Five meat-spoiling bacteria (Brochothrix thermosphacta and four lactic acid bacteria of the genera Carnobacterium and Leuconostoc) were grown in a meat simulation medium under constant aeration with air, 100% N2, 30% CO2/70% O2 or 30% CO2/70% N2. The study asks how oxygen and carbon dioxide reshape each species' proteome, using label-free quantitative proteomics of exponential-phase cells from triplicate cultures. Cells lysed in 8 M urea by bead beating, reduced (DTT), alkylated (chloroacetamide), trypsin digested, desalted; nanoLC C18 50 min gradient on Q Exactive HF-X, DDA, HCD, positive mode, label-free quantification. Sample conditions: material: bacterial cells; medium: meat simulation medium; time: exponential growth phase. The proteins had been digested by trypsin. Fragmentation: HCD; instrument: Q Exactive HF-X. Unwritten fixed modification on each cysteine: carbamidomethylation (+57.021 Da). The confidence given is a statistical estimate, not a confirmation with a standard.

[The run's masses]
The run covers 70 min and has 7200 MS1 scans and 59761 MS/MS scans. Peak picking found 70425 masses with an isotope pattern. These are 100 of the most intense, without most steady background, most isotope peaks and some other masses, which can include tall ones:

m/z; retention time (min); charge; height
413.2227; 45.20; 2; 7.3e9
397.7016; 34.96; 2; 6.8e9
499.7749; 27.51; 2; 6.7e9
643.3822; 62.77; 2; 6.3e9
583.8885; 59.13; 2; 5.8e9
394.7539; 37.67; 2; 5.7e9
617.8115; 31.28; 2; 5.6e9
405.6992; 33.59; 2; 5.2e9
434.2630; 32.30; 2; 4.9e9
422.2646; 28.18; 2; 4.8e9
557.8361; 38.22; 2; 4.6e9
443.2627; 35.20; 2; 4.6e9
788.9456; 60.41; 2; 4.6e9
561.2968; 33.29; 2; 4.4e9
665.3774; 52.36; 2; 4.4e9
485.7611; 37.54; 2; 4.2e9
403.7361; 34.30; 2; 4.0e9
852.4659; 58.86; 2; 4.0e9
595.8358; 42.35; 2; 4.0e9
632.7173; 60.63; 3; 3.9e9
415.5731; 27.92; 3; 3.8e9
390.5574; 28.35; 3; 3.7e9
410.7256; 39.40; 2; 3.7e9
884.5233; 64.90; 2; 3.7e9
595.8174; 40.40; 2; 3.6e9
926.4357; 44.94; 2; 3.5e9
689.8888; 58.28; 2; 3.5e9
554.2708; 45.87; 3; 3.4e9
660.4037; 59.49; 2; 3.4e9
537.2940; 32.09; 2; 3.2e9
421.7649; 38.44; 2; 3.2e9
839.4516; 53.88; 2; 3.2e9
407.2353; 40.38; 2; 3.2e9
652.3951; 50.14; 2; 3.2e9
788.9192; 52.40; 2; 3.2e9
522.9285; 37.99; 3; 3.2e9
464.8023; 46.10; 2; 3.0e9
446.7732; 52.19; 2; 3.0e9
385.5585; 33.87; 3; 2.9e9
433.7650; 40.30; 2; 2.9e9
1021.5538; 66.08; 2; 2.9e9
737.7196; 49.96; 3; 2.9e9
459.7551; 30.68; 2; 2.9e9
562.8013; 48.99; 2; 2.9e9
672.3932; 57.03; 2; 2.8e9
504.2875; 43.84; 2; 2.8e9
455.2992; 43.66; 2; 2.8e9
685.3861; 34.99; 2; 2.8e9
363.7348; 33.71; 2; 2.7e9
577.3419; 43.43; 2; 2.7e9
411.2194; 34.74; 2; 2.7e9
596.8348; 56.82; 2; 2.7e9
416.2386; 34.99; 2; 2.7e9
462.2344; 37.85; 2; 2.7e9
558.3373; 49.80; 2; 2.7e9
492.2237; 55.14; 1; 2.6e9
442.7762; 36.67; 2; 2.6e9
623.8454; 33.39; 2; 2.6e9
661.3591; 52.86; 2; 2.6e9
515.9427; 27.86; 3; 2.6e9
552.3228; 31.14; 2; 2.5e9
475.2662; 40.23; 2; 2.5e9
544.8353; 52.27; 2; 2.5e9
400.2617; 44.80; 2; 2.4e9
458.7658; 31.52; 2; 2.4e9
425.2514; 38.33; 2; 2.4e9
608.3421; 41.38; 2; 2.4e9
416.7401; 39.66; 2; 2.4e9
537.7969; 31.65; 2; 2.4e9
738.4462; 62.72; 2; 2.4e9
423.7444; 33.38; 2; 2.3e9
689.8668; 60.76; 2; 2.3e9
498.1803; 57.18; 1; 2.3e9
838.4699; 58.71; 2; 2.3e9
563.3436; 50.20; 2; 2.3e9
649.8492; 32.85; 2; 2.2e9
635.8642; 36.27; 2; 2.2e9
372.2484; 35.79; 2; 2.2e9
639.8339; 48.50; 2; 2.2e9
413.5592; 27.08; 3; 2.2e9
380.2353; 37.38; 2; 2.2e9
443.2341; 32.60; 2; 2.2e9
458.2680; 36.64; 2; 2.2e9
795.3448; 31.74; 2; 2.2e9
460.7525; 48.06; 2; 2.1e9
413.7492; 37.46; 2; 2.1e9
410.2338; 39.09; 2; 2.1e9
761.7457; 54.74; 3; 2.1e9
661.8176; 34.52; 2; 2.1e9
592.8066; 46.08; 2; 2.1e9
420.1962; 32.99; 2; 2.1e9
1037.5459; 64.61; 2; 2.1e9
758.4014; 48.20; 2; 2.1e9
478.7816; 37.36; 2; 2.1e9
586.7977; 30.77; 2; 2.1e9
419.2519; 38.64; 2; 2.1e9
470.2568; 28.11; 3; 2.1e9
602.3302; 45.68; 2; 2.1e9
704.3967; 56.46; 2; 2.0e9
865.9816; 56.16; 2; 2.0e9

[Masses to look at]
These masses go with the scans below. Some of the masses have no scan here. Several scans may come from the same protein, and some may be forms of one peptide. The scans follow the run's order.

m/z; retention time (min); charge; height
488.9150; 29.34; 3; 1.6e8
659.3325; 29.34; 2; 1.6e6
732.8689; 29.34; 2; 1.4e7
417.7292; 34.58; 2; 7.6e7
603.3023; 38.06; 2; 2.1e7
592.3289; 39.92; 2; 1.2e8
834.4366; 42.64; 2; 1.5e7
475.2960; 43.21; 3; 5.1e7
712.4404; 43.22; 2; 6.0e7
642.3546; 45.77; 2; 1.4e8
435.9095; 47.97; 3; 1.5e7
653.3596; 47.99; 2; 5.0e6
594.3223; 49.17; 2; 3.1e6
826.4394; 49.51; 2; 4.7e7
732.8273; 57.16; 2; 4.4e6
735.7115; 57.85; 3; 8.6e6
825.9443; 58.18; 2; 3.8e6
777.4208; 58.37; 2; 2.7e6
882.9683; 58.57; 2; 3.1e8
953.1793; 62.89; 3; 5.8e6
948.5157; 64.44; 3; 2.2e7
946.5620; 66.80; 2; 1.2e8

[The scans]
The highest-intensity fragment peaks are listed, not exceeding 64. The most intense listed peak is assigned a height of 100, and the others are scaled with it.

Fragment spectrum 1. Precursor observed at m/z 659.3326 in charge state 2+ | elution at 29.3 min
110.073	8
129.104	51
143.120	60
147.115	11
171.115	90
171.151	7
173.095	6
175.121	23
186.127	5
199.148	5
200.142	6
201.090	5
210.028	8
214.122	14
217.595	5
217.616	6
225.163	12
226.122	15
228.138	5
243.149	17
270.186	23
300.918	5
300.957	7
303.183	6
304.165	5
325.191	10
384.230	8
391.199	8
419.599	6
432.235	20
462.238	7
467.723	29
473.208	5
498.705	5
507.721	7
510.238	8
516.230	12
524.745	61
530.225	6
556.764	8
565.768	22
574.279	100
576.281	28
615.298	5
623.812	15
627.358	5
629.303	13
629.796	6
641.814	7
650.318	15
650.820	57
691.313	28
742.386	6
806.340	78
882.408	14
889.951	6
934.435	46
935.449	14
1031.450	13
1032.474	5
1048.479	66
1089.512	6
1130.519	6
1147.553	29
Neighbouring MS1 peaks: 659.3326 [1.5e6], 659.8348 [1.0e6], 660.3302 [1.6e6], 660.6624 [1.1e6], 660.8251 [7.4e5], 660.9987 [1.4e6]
Assignment: AVVNKDDNASER (confident)
From: UDP-N-acetylmuramoyl-L-alanyl-D-glutamate--2,6-diaminopimelate ligase (murE, A0A1D2LWG4)
Marked peaks: 574.279 = y10^2+, 171.115 = b2, 806.340 = y7, 1048.479 = y9, 524.745 = y9^2+, 143.120 = a2, 650.820 = precursor-17^2+, 934.435 = y8, 467.723 = y8^2+, 1147.553 = y10, 691.313 = y6, 576.281 = y5, 175.121 = y1, 270.186 = b3, 565.768 = y10-17^2+, 243.149 = NK internal, 623.812 = y11^2+, 214.122 = VN internal, 1031.450 = y9-17, 516.230 = y9-17^2+, 391.199 = y3, 384.230 = b4, 171.151 = VV-28 internal, 462.238 = y4, 742.386 = b7, 1130.519 = y10-17, 473.208 = NKDD internal, 627.358 = b6, 615.298 = y11-17^2+, 186.127 = VN-28 internal, 199.148 = VV internal, 304.165 = y2

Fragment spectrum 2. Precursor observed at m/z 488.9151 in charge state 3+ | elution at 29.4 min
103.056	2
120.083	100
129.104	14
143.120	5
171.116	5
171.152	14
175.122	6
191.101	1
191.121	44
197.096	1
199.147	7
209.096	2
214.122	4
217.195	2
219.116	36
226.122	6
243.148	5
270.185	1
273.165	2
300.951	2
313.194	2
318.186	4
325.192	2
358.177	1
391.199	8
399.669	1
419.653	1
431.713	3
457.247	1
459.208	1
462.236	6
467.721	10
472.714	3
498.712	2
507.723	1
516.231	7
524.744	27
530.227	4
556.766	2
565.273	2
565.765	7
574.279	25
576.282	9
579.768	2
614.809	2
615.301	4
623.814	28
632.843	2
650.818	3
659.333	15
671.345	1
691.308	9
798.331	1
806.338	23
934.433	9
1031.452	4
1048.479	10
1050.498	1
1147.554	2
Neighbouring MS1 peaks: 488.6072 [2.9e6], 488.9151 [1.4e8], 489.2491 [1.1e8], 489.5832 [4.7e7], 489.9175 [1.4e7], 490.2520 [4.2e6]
Compared with scan 1, this peptide measures about 147.07 Da heavier. The two peak together, so the shorter may have broken off the longer in the ion source. Recurring here: that scan's y7, y8, y8^2+, y9, y9^2+, y10, y10^2+ and y11^2+. Moved by the same mass: scan 1's b2 to 318.186 (b3 here).
Assignment: FAVVNKDDNASER (confident)
From: UDP-N-acetylmuramoyl-L-alanyl-D-glutamate--2,6-diaminopimelate ligase (murE, A0A1D2LWG4)
Marked peaks: 120.083 = imm. F, 191.121 = a2, 219.116 = b2, 623.814 = y11^2+, 524.744 = y9^2+, 574.279 = y10^2+, 806.338 = y7, 659.333 = y12^2+, 171.152 = VV-28 internal, 1048.479 = y9, 467.721 = y8^2+, 691.308 = y6, 576.282 = y5, 934.433 = y8, 391.199 = y3, 199.147 = VV internal, 516.231 = y9-17^2+, 565.765 = y10-17^2+, 462.236 = y4, 175.122 = y1, 171.116 = AV internal, 143.120 = AV-28 internal, 243.148 = NK internal, 318.186 = b3, 1031.452 = y9-17, 615.301 = y11-17^2+, 214.122 = VN internal, 650.818 = y12-17^2+, 313.194 = VVN internal, 1147.554 = y10, 614.809 = y11-18^2+, 565.273 = y10-18^2+, 457.247 = VNKD internal, 270.185 = AVV internal, 358.177 = NKD internal, 459.208 = y8-17^2+

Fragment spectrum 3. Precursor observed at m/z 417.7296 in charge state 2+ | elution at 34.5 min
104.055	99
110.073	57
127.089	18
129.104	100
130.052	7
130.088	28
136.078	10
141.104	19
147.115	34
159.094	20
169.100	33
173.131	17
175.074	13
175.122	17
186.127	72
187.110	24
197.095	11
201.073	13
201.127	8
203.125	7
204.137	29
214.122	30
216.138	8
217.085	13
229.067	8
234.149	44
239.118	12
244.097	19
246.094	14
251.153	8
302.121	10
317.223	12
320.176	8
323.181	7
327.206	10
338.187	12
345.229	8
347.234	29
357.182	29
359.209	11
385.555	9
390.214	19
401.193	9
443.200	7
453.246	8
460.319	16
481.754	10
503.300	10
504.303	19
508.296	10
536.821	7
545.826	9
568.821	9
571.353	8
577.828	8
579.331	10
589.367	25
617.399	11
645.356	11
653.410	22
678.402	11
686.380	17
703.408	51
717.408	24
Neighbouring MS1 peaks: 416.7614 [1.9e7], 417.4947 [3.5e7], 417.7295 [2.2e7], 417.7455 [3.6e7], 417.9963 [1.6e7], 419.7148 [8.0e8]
Assignment: MNELLSK (confident)
From: UDP-N-acetylmuramoyl-L-alanyl-D-glutamate--2,6-diaminopimelate ligase (murE, A0A1D2LWG4)
Marked peaks: 129.104 = y1-18, 104.055 = imm. M, 703.408 = y6, 234.149 = y2, 147.115 = y1, 347.234 = y3, 357.182 = NEL internal, 130.088 = y1-17, 589.367 = y5, 686.380 = y6-17, 460.319 = y4, 246.094 = b2, 216.138 = y2-18, 229.067 = b2-17, 571.353 = y5-18

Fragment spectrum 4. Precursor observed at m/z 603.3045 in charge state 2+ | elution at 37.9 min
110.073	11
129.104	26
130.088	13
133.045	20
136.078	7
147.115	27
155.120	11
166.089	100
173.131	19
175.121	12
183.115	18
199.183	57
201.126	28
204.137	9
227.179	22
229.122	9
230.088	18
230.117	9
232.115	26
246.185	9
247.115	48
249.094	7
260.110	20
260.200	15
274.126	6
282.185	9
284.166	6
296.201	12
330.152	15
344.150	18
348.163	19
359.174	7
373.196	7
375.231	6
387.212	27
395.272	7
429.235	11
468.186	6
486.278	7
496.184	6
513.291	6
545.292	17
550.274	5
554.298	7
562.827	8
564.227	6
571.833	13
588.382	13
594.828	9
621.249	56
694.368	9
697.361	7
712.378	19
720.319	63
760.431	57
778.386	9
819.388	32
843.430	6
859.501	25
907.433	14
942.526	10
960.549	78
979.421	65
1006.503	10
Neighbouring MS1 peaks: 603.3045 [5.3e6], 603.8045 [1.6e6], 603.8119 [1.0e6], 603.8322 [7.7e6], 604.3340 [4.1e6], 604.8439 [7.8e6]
Assignment: IICVVGCGGDR (probable)
From: UDP-N-acetylmuramoyl-L-alanyl-D-glutamate--2,6-diaminopimelate ligase (murE, A0A1D2LWG4)
Marked peaks: 979.421 = y9, 720.319 = y7, 199.183 = a2, 621.249 = y6, 819.388 = y8, 387.212 = b3, 227.179 = b2, 133.045 = imm. C(cam), 175.121 = y1, 486.278 = b4, 373.196 = ICV internal, 564.227 = y5
Apparently also in the isolation window: VM[+15.9949]TVGDTQLVK, charge 2, m/z 603.83; its peaks: 147.115 = y1, 246.185 = y2, 247.115 = b2, 348.163 = b3, 588.382 = y5, 760.431 = y7, 859.501 = y8, 960.549 = y9

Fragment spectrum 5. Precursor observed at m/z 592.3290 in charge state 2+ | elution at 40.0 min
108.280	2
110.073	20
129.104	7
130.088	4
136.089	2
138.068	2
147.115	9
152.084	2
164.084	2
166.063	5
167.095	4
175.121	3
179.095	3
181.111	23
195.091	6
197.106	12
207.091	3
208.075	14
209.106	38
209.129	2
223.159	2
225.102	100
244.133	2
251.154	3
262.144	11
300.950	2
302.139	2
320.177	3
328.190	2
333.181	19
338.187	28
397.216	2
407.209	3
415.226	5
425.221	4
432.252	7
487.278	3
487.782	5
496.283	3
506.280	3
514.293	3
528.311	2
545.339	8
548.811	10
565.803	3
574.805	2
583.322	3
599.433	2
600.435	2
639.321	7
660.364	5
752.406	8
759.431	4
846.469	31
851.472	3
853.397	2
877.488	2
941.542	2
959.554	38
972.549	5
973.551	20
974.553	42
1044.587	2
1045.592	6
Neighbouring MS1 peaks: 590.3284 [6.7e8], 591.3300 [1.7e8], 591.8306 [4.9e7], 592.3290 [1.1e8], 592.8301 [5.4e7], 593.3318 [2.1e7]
Assignment: SHLSVDLVADK (confident)
From: Uncharacterized protein (BTBSAS_40023, A0A1D2LM33)
Marked peaks: 225.102 = b2, 959.554 = y9, 846.469 = y8, 338.187 = b3, 110.073 = imm. H, 333.181 = y3, 197.106 = a2, 262.144 = y2, 548.811 = y10^2+, 147.115 = y1, 545.339 = y5, 752.406 = b7, 129.104 = y1-18, 432.252 = y4, 639.321 = b6, 660.364 = y6, 415.226 = y4-17, 130.088 = y1-17, 759.431 = y7, 425.221 = b4, 320.177 = b3-18, 207.091 = b2-18, 251.154 = HL internal, 506.280 = b5-18, 583.322 = precursor-18^2+, 851.472 = b8, 407.209 = b4-18, 941.542 = y9-18, 528.311 = y5-17, 328.190 = VDL internal, 302.139 = SVD internal, 223.159 = HL-28 internal, 244.133 = y2-18

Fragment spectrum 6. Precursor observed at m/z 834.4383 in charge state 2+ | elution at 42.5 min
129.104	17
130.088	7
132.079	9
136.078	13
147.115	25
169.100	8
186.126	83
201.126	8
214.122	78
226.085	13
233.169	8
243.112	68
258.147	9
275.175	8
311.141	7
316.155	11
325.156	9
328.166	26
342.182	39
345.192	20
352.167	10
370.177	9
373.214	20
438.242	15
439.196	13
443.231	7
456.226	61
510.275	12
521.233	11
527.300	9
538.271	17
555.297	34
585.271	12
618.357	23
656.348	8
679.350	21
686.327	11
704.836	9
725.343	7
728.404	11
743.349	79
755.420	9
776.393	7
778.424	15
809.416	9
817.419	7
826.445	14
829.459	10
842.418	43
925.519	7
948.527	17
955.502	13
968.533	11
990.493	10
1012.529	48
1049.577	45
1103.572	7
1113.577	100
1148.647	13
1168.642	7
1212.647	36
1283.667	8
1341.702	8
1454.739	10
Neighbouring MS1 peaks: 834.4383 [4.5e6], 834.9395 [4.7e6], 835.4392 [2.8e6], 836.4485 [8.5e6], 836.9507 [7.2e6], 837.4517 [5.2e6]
Assignment: NVNQVTGLVGTM[+15.9949]YQK (confident)
From: UDP-N-acetylmuramoyl-L-alanyl-D-glutamate--2,6-diaminopimelate ligase (murE, A0A1D2LWG4)
Marked peaks: 1113.577 = y10, 186.126 = a2, 743.349 = y6, 214.122 = b2, 243.112 = NQ internal, 456.226 = b4, 1012.529 = y9, 1049.577 = y10-64, 842.418 = y7, 342.182 = VNQ internal, 1212.647 = y11, 555.297 = b5, 328.166 = b3, 147.115 = y1, 679.350 = y6-64, 129.104 = y1-18, 948.527 = y9-64, 538.271 = b5-17, 778.424 = y7-64, 438.242 = y3, 439.196 = b4-17, 136.078 = imm. Y, 955.502 = y8, 1148.647 = y11-64, 686.327 = y5, 1454.739 = y13, 527.300 = a5, 258.147 = y2-17, 656.348 = b6, 275.175 = y2, 201.126 = VT internal, 443.231 = NQVT internal, 130.088 = y1-17, 725.343 = y6-18, 925.519 = b9, 311.141 = b3-17

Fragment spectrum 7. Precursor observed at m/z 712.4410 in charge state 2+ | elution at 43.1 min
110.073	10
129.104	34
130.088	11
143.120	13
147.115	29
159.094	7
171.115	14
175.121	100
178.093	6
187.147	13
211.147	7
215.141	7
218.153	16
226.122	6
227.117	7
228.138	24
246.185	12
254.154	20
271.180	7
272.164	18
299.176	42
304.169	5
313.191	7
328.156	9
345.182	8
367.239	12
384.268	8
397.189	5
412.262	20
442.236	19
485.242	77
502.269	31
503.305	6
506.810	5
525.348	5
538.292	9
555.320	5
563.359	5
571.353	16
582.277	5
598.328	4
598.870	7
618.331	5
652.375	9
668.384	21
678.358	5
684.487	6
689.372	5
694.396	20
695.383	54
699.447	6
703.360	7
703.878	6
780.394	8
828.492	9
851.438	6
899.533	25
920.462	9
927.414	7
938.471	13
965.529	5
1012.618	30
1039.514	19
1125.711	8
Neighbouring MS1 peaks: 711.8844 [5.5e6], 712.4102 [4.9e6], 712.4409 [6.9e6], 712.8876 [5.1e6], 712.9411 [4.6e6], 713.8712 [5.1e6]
Assignment: GAVAILAEKPVEVK (confident)
From: UDP-N-acetylmuramoyl-L-alanyl-D-glutamate--2,6-diaminopimelate ligase (murE, A0A1D2LWG4)
Marked peaks: 299.176 = b4, 129.104 = y1-18, 1012.618 = y9, 147.115 = y1, 899.533 = y8, 228.138 = b3, 412.262 = b5, 571.353 = y5, 246.185 = y2, 130.088 = y1-17, 828.492 = y7, 384.268 = a5, 1125.711 = y10, 271.180 = a4, 598.870 = y11^2+, 699.447 = y6, 525.348 = b6, 563.359 = y10^2+, 506.810 = y9^2+
Apparently also in the isolation window: KNSQYLADWVAK, charge 2, m/z 711.88; its peaks: 218.153 = y2, 503.305 = y4, 618.331 = y5, 689.372 = y6, 920.462 = b8, 965.529 = y8

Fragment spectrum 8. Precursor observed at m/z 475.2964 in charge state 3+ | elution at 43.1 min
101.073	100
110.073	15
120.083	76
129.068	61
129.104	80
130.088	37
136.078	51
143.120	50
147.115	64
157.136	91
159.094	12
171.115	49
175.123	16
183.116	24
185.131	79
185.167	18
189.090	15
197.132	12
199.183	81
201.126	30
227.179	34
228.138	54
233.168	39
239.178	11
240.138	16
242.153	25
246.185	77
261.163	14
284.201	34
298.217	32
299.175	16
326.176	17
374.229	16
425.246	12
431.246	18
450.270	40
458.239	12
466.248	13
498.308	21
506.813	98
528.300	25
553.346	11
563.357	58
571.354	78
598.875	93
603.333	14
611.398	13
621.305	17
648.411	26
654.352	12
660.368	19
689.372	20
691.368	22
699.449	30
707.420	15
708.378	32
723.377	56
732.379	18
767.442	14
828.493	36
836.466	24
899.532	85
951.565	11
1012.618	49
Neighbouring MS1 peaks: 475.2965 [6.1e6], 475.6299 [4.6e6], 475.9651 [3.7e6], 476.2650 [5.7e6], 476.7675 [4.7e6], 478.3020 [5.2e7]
Same neutral mass as scan 7, at another charge and at about the same time. The peaks in common include scan 7's y5, y6, y7, y8, y9, y9^2+, y10^2+ and y11^2+.
Assignment: GAVAILAEKPVEVK (confident)
From: UDP-N-acetylmuramoyl-L-alanyl-D-glutamate--2,6-diaminopimelate ligase (murE, A0A1D2LWG4)
Marked peaks: 101.073 = a2, 506.813 = y9^2+, 598.875 = y11^2+, 157.136 = AI-28 internal, 899.532 = y8, 199.183 = IL-28 internal, 129.104 = y1-18, 185.131 = AI internal, 571.354 = y5, 246.185 = y2, 147.115 = y1, 129.068 = b2, 563.357 = y10^2+, 228.138 = b3, 143.120 = AV-28 internal, 1012.618 = y9, 171.115 = AV internal, 450.270 = y8^2+, 130.088 = y1-17, 828.493 = y7, 284.201 = VAI internal, 227.179 = IL internal, 298.217 = AIL internal, 699.449 = y6, 648.411 = y12^2+, 242.153 = AVA internal, 326.176 = PVE internal, 299.175 = b4, 707.420 = b8-18, 425.246 = PVEV internal, 197.132 = PV internal, 553.346 = y5-18

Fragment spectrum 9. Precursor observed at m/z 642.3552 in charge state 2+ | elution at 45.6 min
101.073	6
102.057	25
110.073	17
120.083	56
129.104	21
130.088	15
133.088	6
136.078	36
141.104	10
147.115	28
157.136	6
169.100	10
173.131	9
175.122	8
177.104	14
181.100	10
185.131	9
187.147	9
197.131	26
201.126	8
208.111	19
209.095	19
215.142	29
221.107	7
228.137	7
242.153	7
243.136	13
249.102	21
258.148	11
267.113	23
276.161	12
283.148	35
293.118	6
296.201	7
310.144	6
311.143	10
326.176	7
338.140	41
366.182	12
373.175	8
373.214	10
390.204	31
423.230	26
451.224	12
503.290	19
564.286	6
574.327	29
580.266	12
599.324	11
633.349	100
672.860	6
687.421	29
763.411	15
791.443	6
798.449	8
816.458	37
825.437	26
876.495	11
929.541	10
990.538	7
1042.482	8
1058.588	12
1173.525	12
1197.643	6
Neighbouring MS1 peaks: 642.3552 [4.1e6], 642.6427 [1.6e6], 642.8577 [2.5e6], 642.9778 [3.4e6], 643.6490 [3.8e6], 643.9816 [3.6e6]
Assignment: QPEIELAINEK (confident)
From: inorganic diphosphatase (ppaC, A0A2X0QK27)
Marked peaks: 633.349 = precursor-18^2+, 338.140 = b3-17, 816.458 = y7, 390.204 = y3, 574.327 = y5, 215.142 = EI-28 internal, 147.115 = y1, 102.057 = imm. E, 129.104 = y1-18, 503.290 = y4, 208.111 = b2-18, 209.095 = b2-17, 763.411 = b7-18, 130.088 = y1-17, 243.136 = EI internal, 451.224 = b4-17, 276.161 = y2, 1058.588 = y9, 580.266 = b5-17, 258.148 = y2-18, 876.495 = b8-18, 929.541 = y8, 185.131 = LA internal, 373.175 = y3-17, 798.449 = y7-18, 228.137 = IN internal, 990.538 = b9-18, 101.073 = a1, 157.136 = LA-28 internal
Apparently also in the isolation window: EHVTIFPATHFVTAPEK, charge 3, m/z 642.01; its peaks: 267.113 = b2, 366.182 = b3, 373.214 = y3, 791.443 = y7, 1197.643 = y11

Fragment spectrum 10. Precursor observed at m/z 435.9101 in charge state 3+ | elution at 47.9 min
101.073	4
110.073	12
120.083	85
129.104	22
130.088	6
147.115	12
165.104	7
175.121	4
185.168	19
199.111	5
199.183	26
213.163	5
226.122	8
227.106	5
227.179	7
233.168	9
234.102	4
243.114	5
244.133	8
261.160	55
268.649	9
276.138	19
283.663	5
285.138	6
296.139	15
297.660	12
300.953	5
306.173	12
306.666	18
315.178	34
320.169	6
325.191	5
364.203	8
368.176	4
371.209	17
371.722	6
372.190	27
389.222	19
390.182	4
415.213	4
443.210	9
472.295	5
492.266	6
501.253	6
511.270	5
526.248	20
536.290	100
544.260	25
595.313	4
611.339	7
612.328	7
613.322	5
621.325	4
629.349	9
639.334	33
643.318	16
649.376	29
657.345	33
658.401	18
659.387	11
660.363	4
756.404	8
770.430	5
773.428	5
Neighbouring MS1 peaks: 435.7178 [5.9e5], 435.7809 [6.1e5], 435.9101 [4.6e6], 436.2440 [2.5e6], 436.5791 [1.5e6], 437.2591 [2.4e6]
Assignment: GTHFTLLFQNK (confident)
From: UDP-N-acetylmuramoyl-L-alanyl-D-glutamate--2,6-diaminopimelate ligase (murE, A0A1D2LWG4)
Marked peaks: 536.290 = y4, 120.083 = imm. F, 261.160 = y2, 639.334 = b6-18, 657.345 = b6, 649.376 = y5, 372.190 = y3-17, 199.183 = LL-28 internal, 544.260 = b5, 129.104 = y1-18, 526.248 = b5-18, 389.222 = y3, 276.138 = FQ internal, 371.209 = y3-18, 296.139 = b3, 110.073 = imm. H, 147.115 = y1, 443.210 = b4, 268.649 = y4^2+, 629.349 = a6, 244.133 = y2-17, 227.179 = LL internal, 285.138 = HF internal, 130.088 = y1-17, 320.169 = b6-18^2+, 770.430 = b7, 243.114 = QN internal, 325.191 = y5^2+, 390.182 = FQN internal, 101.073 = imm. Q, 415.213 = a4

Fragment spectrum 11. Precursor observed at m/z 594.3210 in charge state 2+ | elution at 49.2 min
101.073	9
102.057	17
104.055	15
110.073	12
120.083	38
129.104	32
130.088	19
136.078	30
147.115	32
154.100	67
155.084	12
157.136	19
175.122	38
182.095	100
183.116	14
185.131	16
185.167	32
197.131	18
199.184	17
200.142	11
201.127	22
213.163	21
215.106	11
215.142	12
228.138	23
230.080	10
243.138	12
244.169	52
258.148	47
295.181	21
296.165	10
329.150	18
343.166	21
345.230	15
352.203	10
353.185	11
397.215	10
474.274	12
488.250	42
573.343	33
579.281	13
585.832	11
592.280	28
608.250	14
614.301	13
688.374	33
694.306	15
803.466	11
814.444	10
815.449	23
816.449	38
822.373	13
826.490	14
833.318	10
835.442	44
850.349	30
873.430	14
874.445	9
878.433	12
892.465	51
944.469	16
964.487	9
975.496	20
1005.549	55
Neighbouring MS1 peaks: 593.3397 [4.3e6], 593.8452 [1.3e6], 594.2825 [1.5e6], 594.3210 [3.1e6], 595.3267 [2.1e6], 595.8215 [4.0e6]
Assignment: [-17.0265]-QALGFDVEAVR (probable)
From: inorganic diphosphatase (ppaC, A0A2X0QK27)
Marked peaks: 1005.549 = y9, 892.465 = y8, 835.442 = y7, 120.083 = imm. F, 175.122 = y1, 573.343 = y5, 688.374 = y6, 102.057 = imm. E, 345.230 = y3, 155.084 = a2, 474.274 = y4, 353.185 = b4, 296.165 = b3, 101.073 = imm. Q
Apparently also in the isolation window: ISRPSLTAMQDSWMR, charge 3, m/z 593.64; its peaks: 201.127 = b2, 579.281 = y4, 694.306 = y5, 822.373 = y6, 826.490 = b8

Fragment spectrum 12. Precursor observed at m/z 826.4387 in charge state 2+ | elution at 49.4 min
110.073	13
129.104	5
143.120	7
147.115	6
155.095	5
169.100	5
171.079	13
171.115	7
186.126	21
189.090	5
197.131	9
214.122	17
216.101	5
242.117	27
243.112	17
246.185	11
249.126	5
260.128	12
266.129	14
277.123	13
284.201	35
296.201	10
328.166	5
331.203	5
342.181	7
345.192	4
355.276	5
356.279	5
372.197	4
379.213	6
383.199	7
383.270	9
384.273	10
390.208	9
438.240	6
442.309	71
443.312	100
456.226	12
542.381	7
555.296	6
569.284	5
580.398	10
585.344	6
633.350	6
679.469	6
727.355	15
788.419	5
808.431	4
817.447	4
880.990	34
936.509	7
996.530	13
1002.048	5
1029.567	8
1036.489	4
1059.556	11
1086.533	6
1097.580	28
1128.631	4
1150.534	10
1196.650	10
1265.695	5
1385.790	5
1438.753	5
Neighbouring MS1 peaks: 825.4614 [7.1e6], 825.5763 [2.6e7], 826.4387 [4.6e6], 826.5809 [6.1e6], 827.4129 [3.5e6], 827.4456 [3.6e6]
Compared with scan 6, the neutral mass is about 16.00 Da lighter. Shared peaks include that scan's b2, b3, b4, b5, y1 and y3. Shifted by that mass: that scan's y6 to 727.355, y9 to 996.530, y10 to 1097.580, y11 to 1196.650, y13 to 1438.753.
Assignment: NVNQVTGLVGTMYQK (confident)
From: UDP-N-acetylmuramoyl-L-alanyl-D-glutamate--2,6-diaminopimelate ligase (murE, A0A1D2LWG4)
Marked peaks: 1097.580 = y10, 186.126 = a2, 214.122 = b2, 727.355 = y6, 996.530 = y9, 456.226 = b4, 1196.650 = y11, 342.181 = VNQ internal, 147.115 = y1, 438.240 = y3, 555.296 = b5, 328.166 = b3, 1438.753 = y13, 129.104 = y1-18, 569.284 = y4

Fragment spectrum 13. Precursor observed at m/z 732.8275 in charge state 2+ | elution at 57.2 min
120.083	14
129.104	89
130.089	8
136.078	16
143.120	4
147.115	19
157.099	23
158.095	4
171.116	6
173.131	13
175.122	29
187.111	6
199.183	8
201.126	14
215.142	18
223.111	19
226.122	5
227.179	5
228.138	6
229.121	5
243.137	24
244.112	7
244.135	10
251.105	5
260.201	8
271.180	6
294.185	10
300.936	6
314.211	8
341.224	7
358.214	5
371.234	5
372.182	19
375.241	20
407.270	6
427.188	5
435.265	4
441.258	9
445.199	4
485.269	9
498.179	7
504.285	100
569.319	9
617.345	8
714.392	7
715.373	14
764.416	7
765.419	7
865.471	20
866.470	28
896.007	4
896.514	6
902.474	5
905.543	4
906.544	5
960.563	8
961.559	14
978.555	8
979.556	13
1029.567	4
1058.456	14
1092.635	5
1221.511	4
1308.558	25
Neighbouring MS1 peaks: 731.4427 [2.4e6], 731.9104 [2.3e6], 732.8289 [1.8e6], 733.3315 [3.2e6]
Assignment: no reliable match

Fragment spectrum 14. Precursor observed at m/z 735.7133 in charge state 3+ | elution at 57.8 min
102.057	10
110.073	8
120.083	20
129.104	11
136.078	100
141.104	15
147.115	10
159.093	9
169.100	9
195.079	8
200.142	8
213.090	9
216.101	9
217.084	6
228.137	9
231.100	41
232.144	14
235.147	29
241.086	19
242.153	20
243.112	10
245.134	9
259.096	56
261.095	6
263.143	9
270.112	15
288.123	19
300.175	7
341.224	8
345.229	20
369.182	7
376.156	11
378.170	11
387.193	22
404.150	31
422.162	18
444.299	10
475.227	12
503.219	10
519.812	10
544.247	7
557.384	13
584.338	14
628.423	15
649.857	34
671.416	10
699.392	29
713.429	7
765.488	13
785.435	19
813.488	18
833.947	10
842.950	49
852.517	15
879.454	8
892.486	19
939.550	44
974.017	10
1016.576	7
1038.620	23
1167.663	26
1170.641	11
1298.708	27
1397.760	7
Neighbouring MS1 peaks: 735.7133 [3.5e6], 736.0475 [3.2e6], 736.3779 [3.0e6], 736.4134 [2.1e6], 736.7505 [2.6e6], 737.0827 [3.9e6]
Assignment: EEYVDTAVMEVSSHALVLGR (confident)
From: UDP-N-acetylmuramoyl-L-alanyl-D-glutamate--2,6-diaminopimelate ligase (murE, A0A1D2LWG4)
Marked peaks: 136.078 = imm. Y, 259.096 = b2, 842.950 = y16^2+, 939.550 = y9, 231.100 = a2, 649.857 = y12^2+, 404.150 = b3-18, 235.147 = YV-28 internal, 699.392 = y13^2+, 1298.708 = y12, 1167.663 = y11, 1038.620 = y10, 387.193 = VDTA internal, 345.229 = y3, 785.435 = y15^2+, 241.086 = b2-18, 288.123 = DTA internal, 892.486 = y17^2+, 422.162 = b3, 270.112 = DTA-18 internal, 628.423 = y6, 852.517 = y8, 232.144 = y2, 584.338 = y11^2+, 765.488 = y7, 557.384 = y5, 378.170 = YVD internal, 974.017 = y18^2+, 102.057 = a1, 519.812 = y10^2+, 444.299 = y4, 503.219 = b4-18, 833.947 = y16-18^2+, 263.143 = YV internal, 110.073 = imm. H, 217.084 = DT internal, 261.095 = ME internal

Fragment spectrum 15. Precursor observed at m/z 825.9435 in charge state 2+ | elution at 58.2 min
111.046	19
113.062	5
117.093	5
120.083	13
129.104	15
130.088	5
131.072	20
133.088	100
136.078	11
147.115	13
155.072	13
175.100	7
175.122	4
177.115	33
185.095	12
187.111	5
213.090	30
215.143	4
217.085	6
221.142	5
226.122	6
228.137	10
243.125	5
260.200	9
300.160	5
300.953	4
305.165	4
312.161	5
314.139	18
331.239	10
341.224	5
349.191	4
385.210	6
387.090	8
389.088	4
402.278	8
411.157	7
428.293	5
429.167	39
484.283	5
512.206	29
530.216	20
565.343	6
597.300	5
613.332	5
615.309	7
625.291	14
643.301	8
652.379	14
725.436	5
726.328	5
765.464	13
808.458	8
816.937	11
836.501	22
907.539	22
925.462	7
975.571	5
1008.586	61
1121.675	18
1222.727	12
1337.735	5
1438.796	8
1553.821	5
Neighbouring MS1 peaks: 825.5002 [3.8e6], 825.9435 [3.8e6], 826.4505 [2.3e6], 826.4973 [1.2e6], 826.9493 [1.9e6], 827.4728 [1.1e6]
Assignment: PDTDTITAALSYAALK (confident)
From: inorganic diphosphatase (ppaC, A0A2X0QK27)
Marked peaks: 1008.586 = y10, 429.167 = b4, 213.090 = b2, 512.206 = b5-18, 836.501 = y8, 907.539 = y9, 530.216 = b5, 314.139 = b3, 1121.675 = y11, 129.104 = y1-18, 625.291 = b6-18, 652.379 = y6, 765.464 = y7, 147.115 = y1, 185.095 = a2, 1222.727 = y12, 136.078 = imm. Y, 816.937 = precursor-18^2+, 331.239 = y3, 260.200 = y2, 1438.796 = y14, 402.278 = y4, 643.301 = b6, 411.157 = b4-18, 615.309 = a6, 565.343 = y5, 217.085 = DT internal, 130.088 = y1-17, 1553.821 = y15, 215.143 = TI internal

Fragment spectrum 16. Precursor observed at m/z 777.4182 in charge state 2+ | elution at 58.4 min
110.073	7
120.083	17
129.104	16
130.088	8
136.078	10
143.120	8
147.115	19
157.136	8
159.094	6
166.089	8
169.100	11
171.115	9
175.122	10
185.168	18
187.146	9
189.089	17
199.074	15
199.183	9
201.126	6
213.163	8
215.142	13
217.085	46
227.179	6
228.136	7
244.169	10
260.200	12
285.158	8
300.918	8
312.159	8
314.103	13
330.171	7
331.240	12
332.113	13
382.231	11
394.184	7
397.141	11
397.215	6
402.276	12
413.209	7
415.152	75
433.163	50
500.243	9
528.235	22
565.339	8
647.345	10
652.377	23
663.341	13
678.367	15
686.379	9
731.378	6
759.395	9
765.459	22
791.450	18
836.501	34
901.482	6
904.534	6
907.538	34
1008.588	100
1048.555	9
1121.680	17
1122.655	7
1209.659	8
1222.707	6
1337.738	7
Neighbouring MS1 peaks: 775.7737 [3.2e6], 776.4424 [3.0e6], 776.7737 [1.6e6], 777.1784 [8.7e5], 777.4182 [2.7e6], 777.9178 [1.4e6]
Compared with scan 15, this peptide measures about 97.05 Da lighter. The peaks in common include scan 15's y5, y6, y7, y8, y9, y10, y11 and y12. Moved by the same mass: that scan's b3 to 217.085 (b2 here), b4 to 332.113 (b3 here), b5 to 433.163 (b4 here).
Assignment: DTDTITAALSYAALK (confident)
From: inorganic diphosphatase (ppaC, A0A2X0QK27)
Marked peaks: 1008.588 = y10, 415.152 = b4-18, 433.163 = b4, 217.085 = b2, 836.501 = y8, 907.538 = y9, 652.377 = y6, 765.459 = y7, 528.235 = b5-18, 147.115 = y1, 1121.680 = y11, 189.089 = a2, 129.104 = y1-18, 199.074 = b2-18, 314.103 = b3-18, 215.142 = TI internal, 332.113 = b3, 260.200 = y2, 331.240 = y3, 402.276 = y4, 136.078 = imm. Y, 187.146 = TI-28 internal, 565.339 = y5, 130.088 = y1-17, 312.159 = DTI-18 internal, 330.171 = DTI internal, 1337.738 = y13, 1222.707 = y12, 201.126 = LS internal

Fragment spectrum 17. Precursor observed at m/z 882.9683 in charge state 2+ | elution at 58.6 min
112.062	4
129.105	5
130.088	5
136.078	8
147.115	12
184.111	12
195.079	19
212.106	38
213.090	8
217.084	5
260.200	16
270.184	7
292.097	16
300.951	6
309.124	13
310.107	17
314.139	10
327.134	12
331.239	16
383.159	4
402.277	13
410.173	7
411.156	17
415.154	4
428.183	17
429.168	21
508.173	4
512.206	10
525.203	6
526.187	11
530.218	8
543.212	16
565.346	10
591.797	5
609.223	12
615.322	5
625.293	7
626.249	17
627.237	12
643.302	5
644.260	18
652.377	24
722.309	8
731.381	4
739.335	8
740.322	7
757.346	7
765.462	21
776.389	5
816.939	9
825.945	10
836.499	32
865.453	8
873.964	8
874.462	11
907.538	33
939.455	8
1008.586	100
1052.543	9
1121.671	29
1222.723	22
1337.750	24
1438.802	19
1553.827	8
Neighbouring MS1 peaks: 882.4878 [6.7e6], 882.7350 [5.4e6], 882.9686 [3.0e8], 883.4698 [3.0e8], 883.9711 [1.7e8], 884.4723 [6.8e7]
Relative to scan 15, this peptide measures about 114.05 Da heavier. Recurring here: that scan's y7, y8, y9, y10, y11, y12, y14 and y15. Shifted by that mass: that scan's b2 to 327.134 (b3 here), b3 to 428.183 (b4 here), b4 to 543.212 (b5 here), b5 to 644.260 (b6 here), b6 to 757.346 (b7 here).
Assignment: NPDTDTITAALSYAALK (confident)
From: inorganic diphosphatase (ppaC, A0A2X0QK27)
Marked peaks: 1008.586 = y10, 212.106 = b2, 907.538 = y9, 836.499 = y8, 1121.671 = y11, 652.377 = y6, 1337.750 = y13, 1222.723 = y12, 429.168 = PDTD internal, 765.462 = y7, 195.079 = b2-17, 1438.802 = y14, 644.260 = b6, 428.183 = b4, 310.107 = b3-17, 626.249 = b6-18, 411.156 = b4-17, 543.212 = b5, 331.239 = y3, 260.200 = y2, 309.124 = b3-18, 402.277 = y4, 627.237 = b6-17, 147.115 = y1, 184.111 = a2, 327.134 = b3, 526.187 = b5-17, 874.462 = precursor-18^2+ iso1, 565.346 = y5, 825.945 = y16^2+, 314.139 = PDT internal, 816.939 = y16-18^2+, 739.335 = b7-18, 1553.827 = y15, 136.078 = imm. Y, 530.218 = PDTDT internal, 873.964 = precursor-18^2+, 213.090 = PD internal, 757.346 = b7, 740.322 = b7-17, 410.173 = b4-18, 525.203 = b5-18, 217.084 = DT internal, 130.088 = y1-17, 129.105 = y1-18, 643.302 = PDTDTI internal
Apparently also in the isolation window: GLVVDMVIYSGEGADIK, charge 2, m/z 883.47; its peaks: 270.184 = b3, 615.322 = b6, 776.389 = y8, 939.455 = y9, 1052.543 = y10

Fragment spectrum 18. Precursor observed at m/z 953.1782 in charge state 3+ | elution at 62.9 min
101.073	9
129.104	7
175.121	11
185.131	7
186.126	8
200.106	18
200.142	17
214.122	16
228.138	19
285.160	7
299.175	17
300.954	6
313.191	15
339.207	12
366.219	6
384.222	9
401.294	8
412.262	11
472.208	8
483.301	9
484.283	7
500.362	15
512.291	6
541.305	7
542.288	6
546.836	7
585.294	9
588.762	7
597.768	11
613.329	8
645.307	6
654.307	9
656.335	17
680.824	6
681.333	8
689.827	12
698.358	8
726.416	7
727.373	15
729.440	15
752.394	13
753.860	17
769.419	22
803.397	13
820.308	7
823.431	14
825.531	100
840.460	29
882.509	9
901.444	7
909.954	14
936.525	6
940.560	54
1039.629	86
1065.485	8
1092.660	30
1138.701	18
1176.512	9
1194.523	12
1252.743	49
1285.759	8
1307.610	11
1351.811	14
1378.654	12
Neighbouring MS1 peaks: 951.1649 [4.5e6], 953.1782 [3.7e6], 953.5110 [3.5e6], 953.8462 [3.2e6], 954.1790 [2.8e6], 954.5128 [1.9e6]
Assignment: EFDM[+15.9949]GNQKVEIAQVNVVDPLDVLIR (confident)
From: inorganic diphosphatase (ppaC, A0A2X0QK27)
Marked peaks: 825.531 = y7, 1039.629 = y9, 940.560 = y8, 1252.743 = y11, 228.138 = QV internal, 200.106 = AQ internal, 1138.701 = y10, 753.860 = b13^2+, 200.142 = QV-28 internal, 299.175 = AQV internal, 214.122 = VN internal, 313.191 = IAQ internal, 500.362 = y4, 1351.811 = y12, 909.954 = b16^2+, 803.397 = b14^2+, 1194.523 = b10, 689.827 = b12^2+, 1378.654 = b12, 597.768 = b10^2+, 1307.610 = b11, 175.121 = y1, 412.262 = IAQV internal, 654.307 = b11^2+, 101.073 = imm. Q, 1176.512 = b10-18, 1065.485 = b9, 401.294 = y3, 186.126 = VN-28 internal, 588.762 = b10-18^2+, 901.444 = b16-17^2+, 185.131 = IA internal, 820.308 = b7-18, 645.307 = b11-18^2+, 680.824 = b12-18^2+

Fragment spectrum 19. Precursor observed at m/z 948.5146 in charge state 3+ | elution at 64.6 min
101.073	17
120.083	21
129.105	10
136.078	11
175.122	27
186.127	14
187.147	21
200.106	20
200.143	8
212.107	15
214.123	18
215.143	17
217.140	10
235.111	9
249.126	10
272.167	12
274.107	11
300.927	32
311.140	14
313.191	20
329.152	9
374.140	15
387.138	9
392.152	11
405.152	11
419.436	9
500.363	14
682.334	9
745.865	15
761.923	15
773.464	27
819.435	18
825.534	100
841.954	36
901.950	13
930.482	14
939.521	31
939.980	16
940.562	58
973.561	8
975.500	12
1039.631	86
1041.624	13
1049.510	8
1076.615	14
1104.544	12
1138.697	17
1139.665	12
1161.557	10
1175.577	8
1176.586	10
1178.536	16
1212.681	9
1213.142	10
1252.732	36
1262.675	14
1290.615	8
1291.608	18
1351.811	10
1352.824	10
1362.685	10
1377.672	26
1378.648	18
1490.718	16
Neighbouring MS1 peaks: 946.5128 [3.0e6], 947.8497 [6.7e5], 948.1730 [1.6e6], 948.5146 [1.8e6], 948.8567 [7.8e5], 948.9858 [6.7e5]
Assignment: EFDMGNQKVEIAQVNVVDPLDVLIR via the M+2 peak (probable)
From: inorganic diphosphatase (ppaC, A0A2X0QK27)
Marked peaks: 825.534 = y7, 1039.631 = y9, 940.562 = y8, 1252.732 = y11, 175.122 = y1, 120.083 = imm. F, 313.191 = IAQ internal, 200.106 = AQ internal, 1291.608 = b11, 214.123 = VN internal, 1138.697 = y10, 101.073 = imm. Q, 1178.536 = b10, 1490.718 = b13, 374.140 = b3-18, 745.865 = b13^2+, 186.127 = VN-28 internal, 500.363 = y4, 901.950 = b16^2+, 392.152 = b3, 1352.824 = y12 iso1, 249.126 = a2, 1351.811 = y12

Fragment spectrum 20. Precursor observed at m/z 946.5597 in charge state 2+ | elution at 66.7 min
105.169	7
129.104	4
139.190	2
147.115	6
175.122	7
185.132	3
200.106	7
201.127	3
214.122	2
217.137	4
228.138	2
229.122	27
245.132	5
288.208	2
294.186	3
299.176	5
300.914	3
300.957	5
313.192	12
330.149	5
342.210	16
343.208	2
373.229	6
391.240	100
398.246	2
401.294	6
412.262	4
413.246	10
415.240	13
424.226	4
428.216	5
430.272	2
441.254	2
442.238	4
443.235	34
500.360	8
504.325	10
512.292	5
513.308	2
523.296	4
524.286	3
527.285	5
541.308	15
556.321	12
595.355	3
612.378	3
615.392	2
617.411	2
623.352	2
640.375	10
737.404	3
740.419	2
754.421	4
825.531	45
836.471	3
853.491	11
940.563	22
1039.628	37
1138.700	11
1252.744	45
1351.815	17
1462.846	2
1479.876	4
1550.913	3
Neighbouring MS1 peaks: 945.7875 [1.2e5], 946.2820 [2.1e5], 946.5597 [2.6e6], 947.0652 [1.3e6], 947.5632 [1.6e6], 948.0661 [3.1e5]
Compared with scan 18, the neutral mass is about 965.41 Da lighter. Recurring here: that scan's y3, y4, y7, y8, y9, y10, y11 and y12. Shifted by that mass: scan 18's b10 to 229.122 (b2 here), b11 to 342.210 (b3 here), b12 to 413.246 (b4 here).
Assignment: VEIAQVNVVDPLDVLIR (confident)
From: inorganic diphosphatase (ppaC, A0A2X0QK27)
Marked peaks: 825.531 = y7, 1252.744 = y11, 1039.628 = y9, 229.122 = b2, 940.563 = y8, 1351.815 = y12, 342.210 = b3, 541.308 = b5, 313.192 = IAQ internal, 1138.700 = y10, 853.491 = b8, 413.246 = b4, 640.375 = b6, 500.360 = y4, 200.106 = AQ internal, 175.122 = y1, 401.294 = y3, 299.176 = AQV internal, 754.421 = b7, 1479.876 = y13, 523.296 = b5-18, 412.262 = IAQV internal, 442.238 = EIAQ internal, 1550.913 = y14, 201.127 = a2, 836.471 = b8-17, 185.132 = IA internal, 612.378 = a6, 623.352 = b6-17, 513.308 = a5, 615.392 = y5, 288.208 = y2, 214.122 = VN internal, 441.254 = QVNV internal, 228.138 = QV internal, 1462.846 = y13-17

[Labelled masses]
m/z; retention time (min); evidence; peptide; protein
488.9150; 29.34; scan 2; FAVVNKDDNASER; murE
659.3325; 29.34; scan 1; AVVNKDDNASER; murE
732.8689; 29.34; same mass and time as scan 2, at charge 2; FAVVNKDDNASER; murE
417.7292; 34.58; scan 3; MNELLSK; murE
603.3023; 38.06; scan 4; IICVVGCGGDR; murE
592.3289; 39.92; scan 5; SHLSVDLVADK; Uncharacterized protein (A0A1D2LM33)
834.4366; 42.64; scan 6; NVNQVTGLVGTM[+15.9949]YQK; murE
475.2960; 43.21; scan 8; GAVAILAEKPVEVK; murE
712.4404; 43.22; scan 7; GAVAILAEKPVEVK; murE
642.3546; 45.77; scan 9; QPEIELAINEK; ppaC
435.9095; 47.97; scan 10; GTHFTLLFQNK; murE
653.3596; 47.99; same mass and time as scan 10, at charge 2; GTHFTLLFQNK; murE
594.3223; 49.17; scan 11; [-17.0265]-QALGFDVEAVR; ppaC
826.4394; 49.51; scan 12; NVNQVTGLVGTMYQK; murE
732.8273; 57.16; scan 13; unassigned; -
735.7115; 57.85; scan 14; EEYVDTAVMEVSSHALVLGR; murE
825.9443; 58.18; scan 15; PDTDTITAALSYAALK; ppaC
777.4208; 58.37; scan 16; DTDTITAALSYAALK; ppaC
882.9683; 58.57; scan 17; NPDTDTITAALSYAALK; ppaC
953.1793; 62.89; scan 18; EFDM[+15.9949]GNQKVEIAQVNVVDPLDVLIR; ppaC
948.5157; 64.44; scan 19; EFDMGNQKVEIAQVNVVDPLDVLIR via the M+2 peak; ppaC
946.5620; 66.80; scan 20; VEIAQVNVVDPLDVLIR; ppaC

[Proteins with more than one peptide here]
- Scans 1, 2, 3, 4, 6, 7, 8, 10, 12 and 14: 8 peptides of UDP-N-acetylmuramoyl-L-alanyl-D-glutamate--2,6-diaminopimelate ligase (murE, A0A1D2LWG4). These scans cover residues 3-9, 59-72, 125-139, 166-185, 235-247, 278-288 and 373-383 of its 488 residues.
- Scans 9, 11, 15, 16, 17, 18, 19 and 20: 7 peptides of inorganic diphosphatase (ppaC, A0A2X0QK27). These scans cover residues 20-47 and 215-250 of its 317 residues.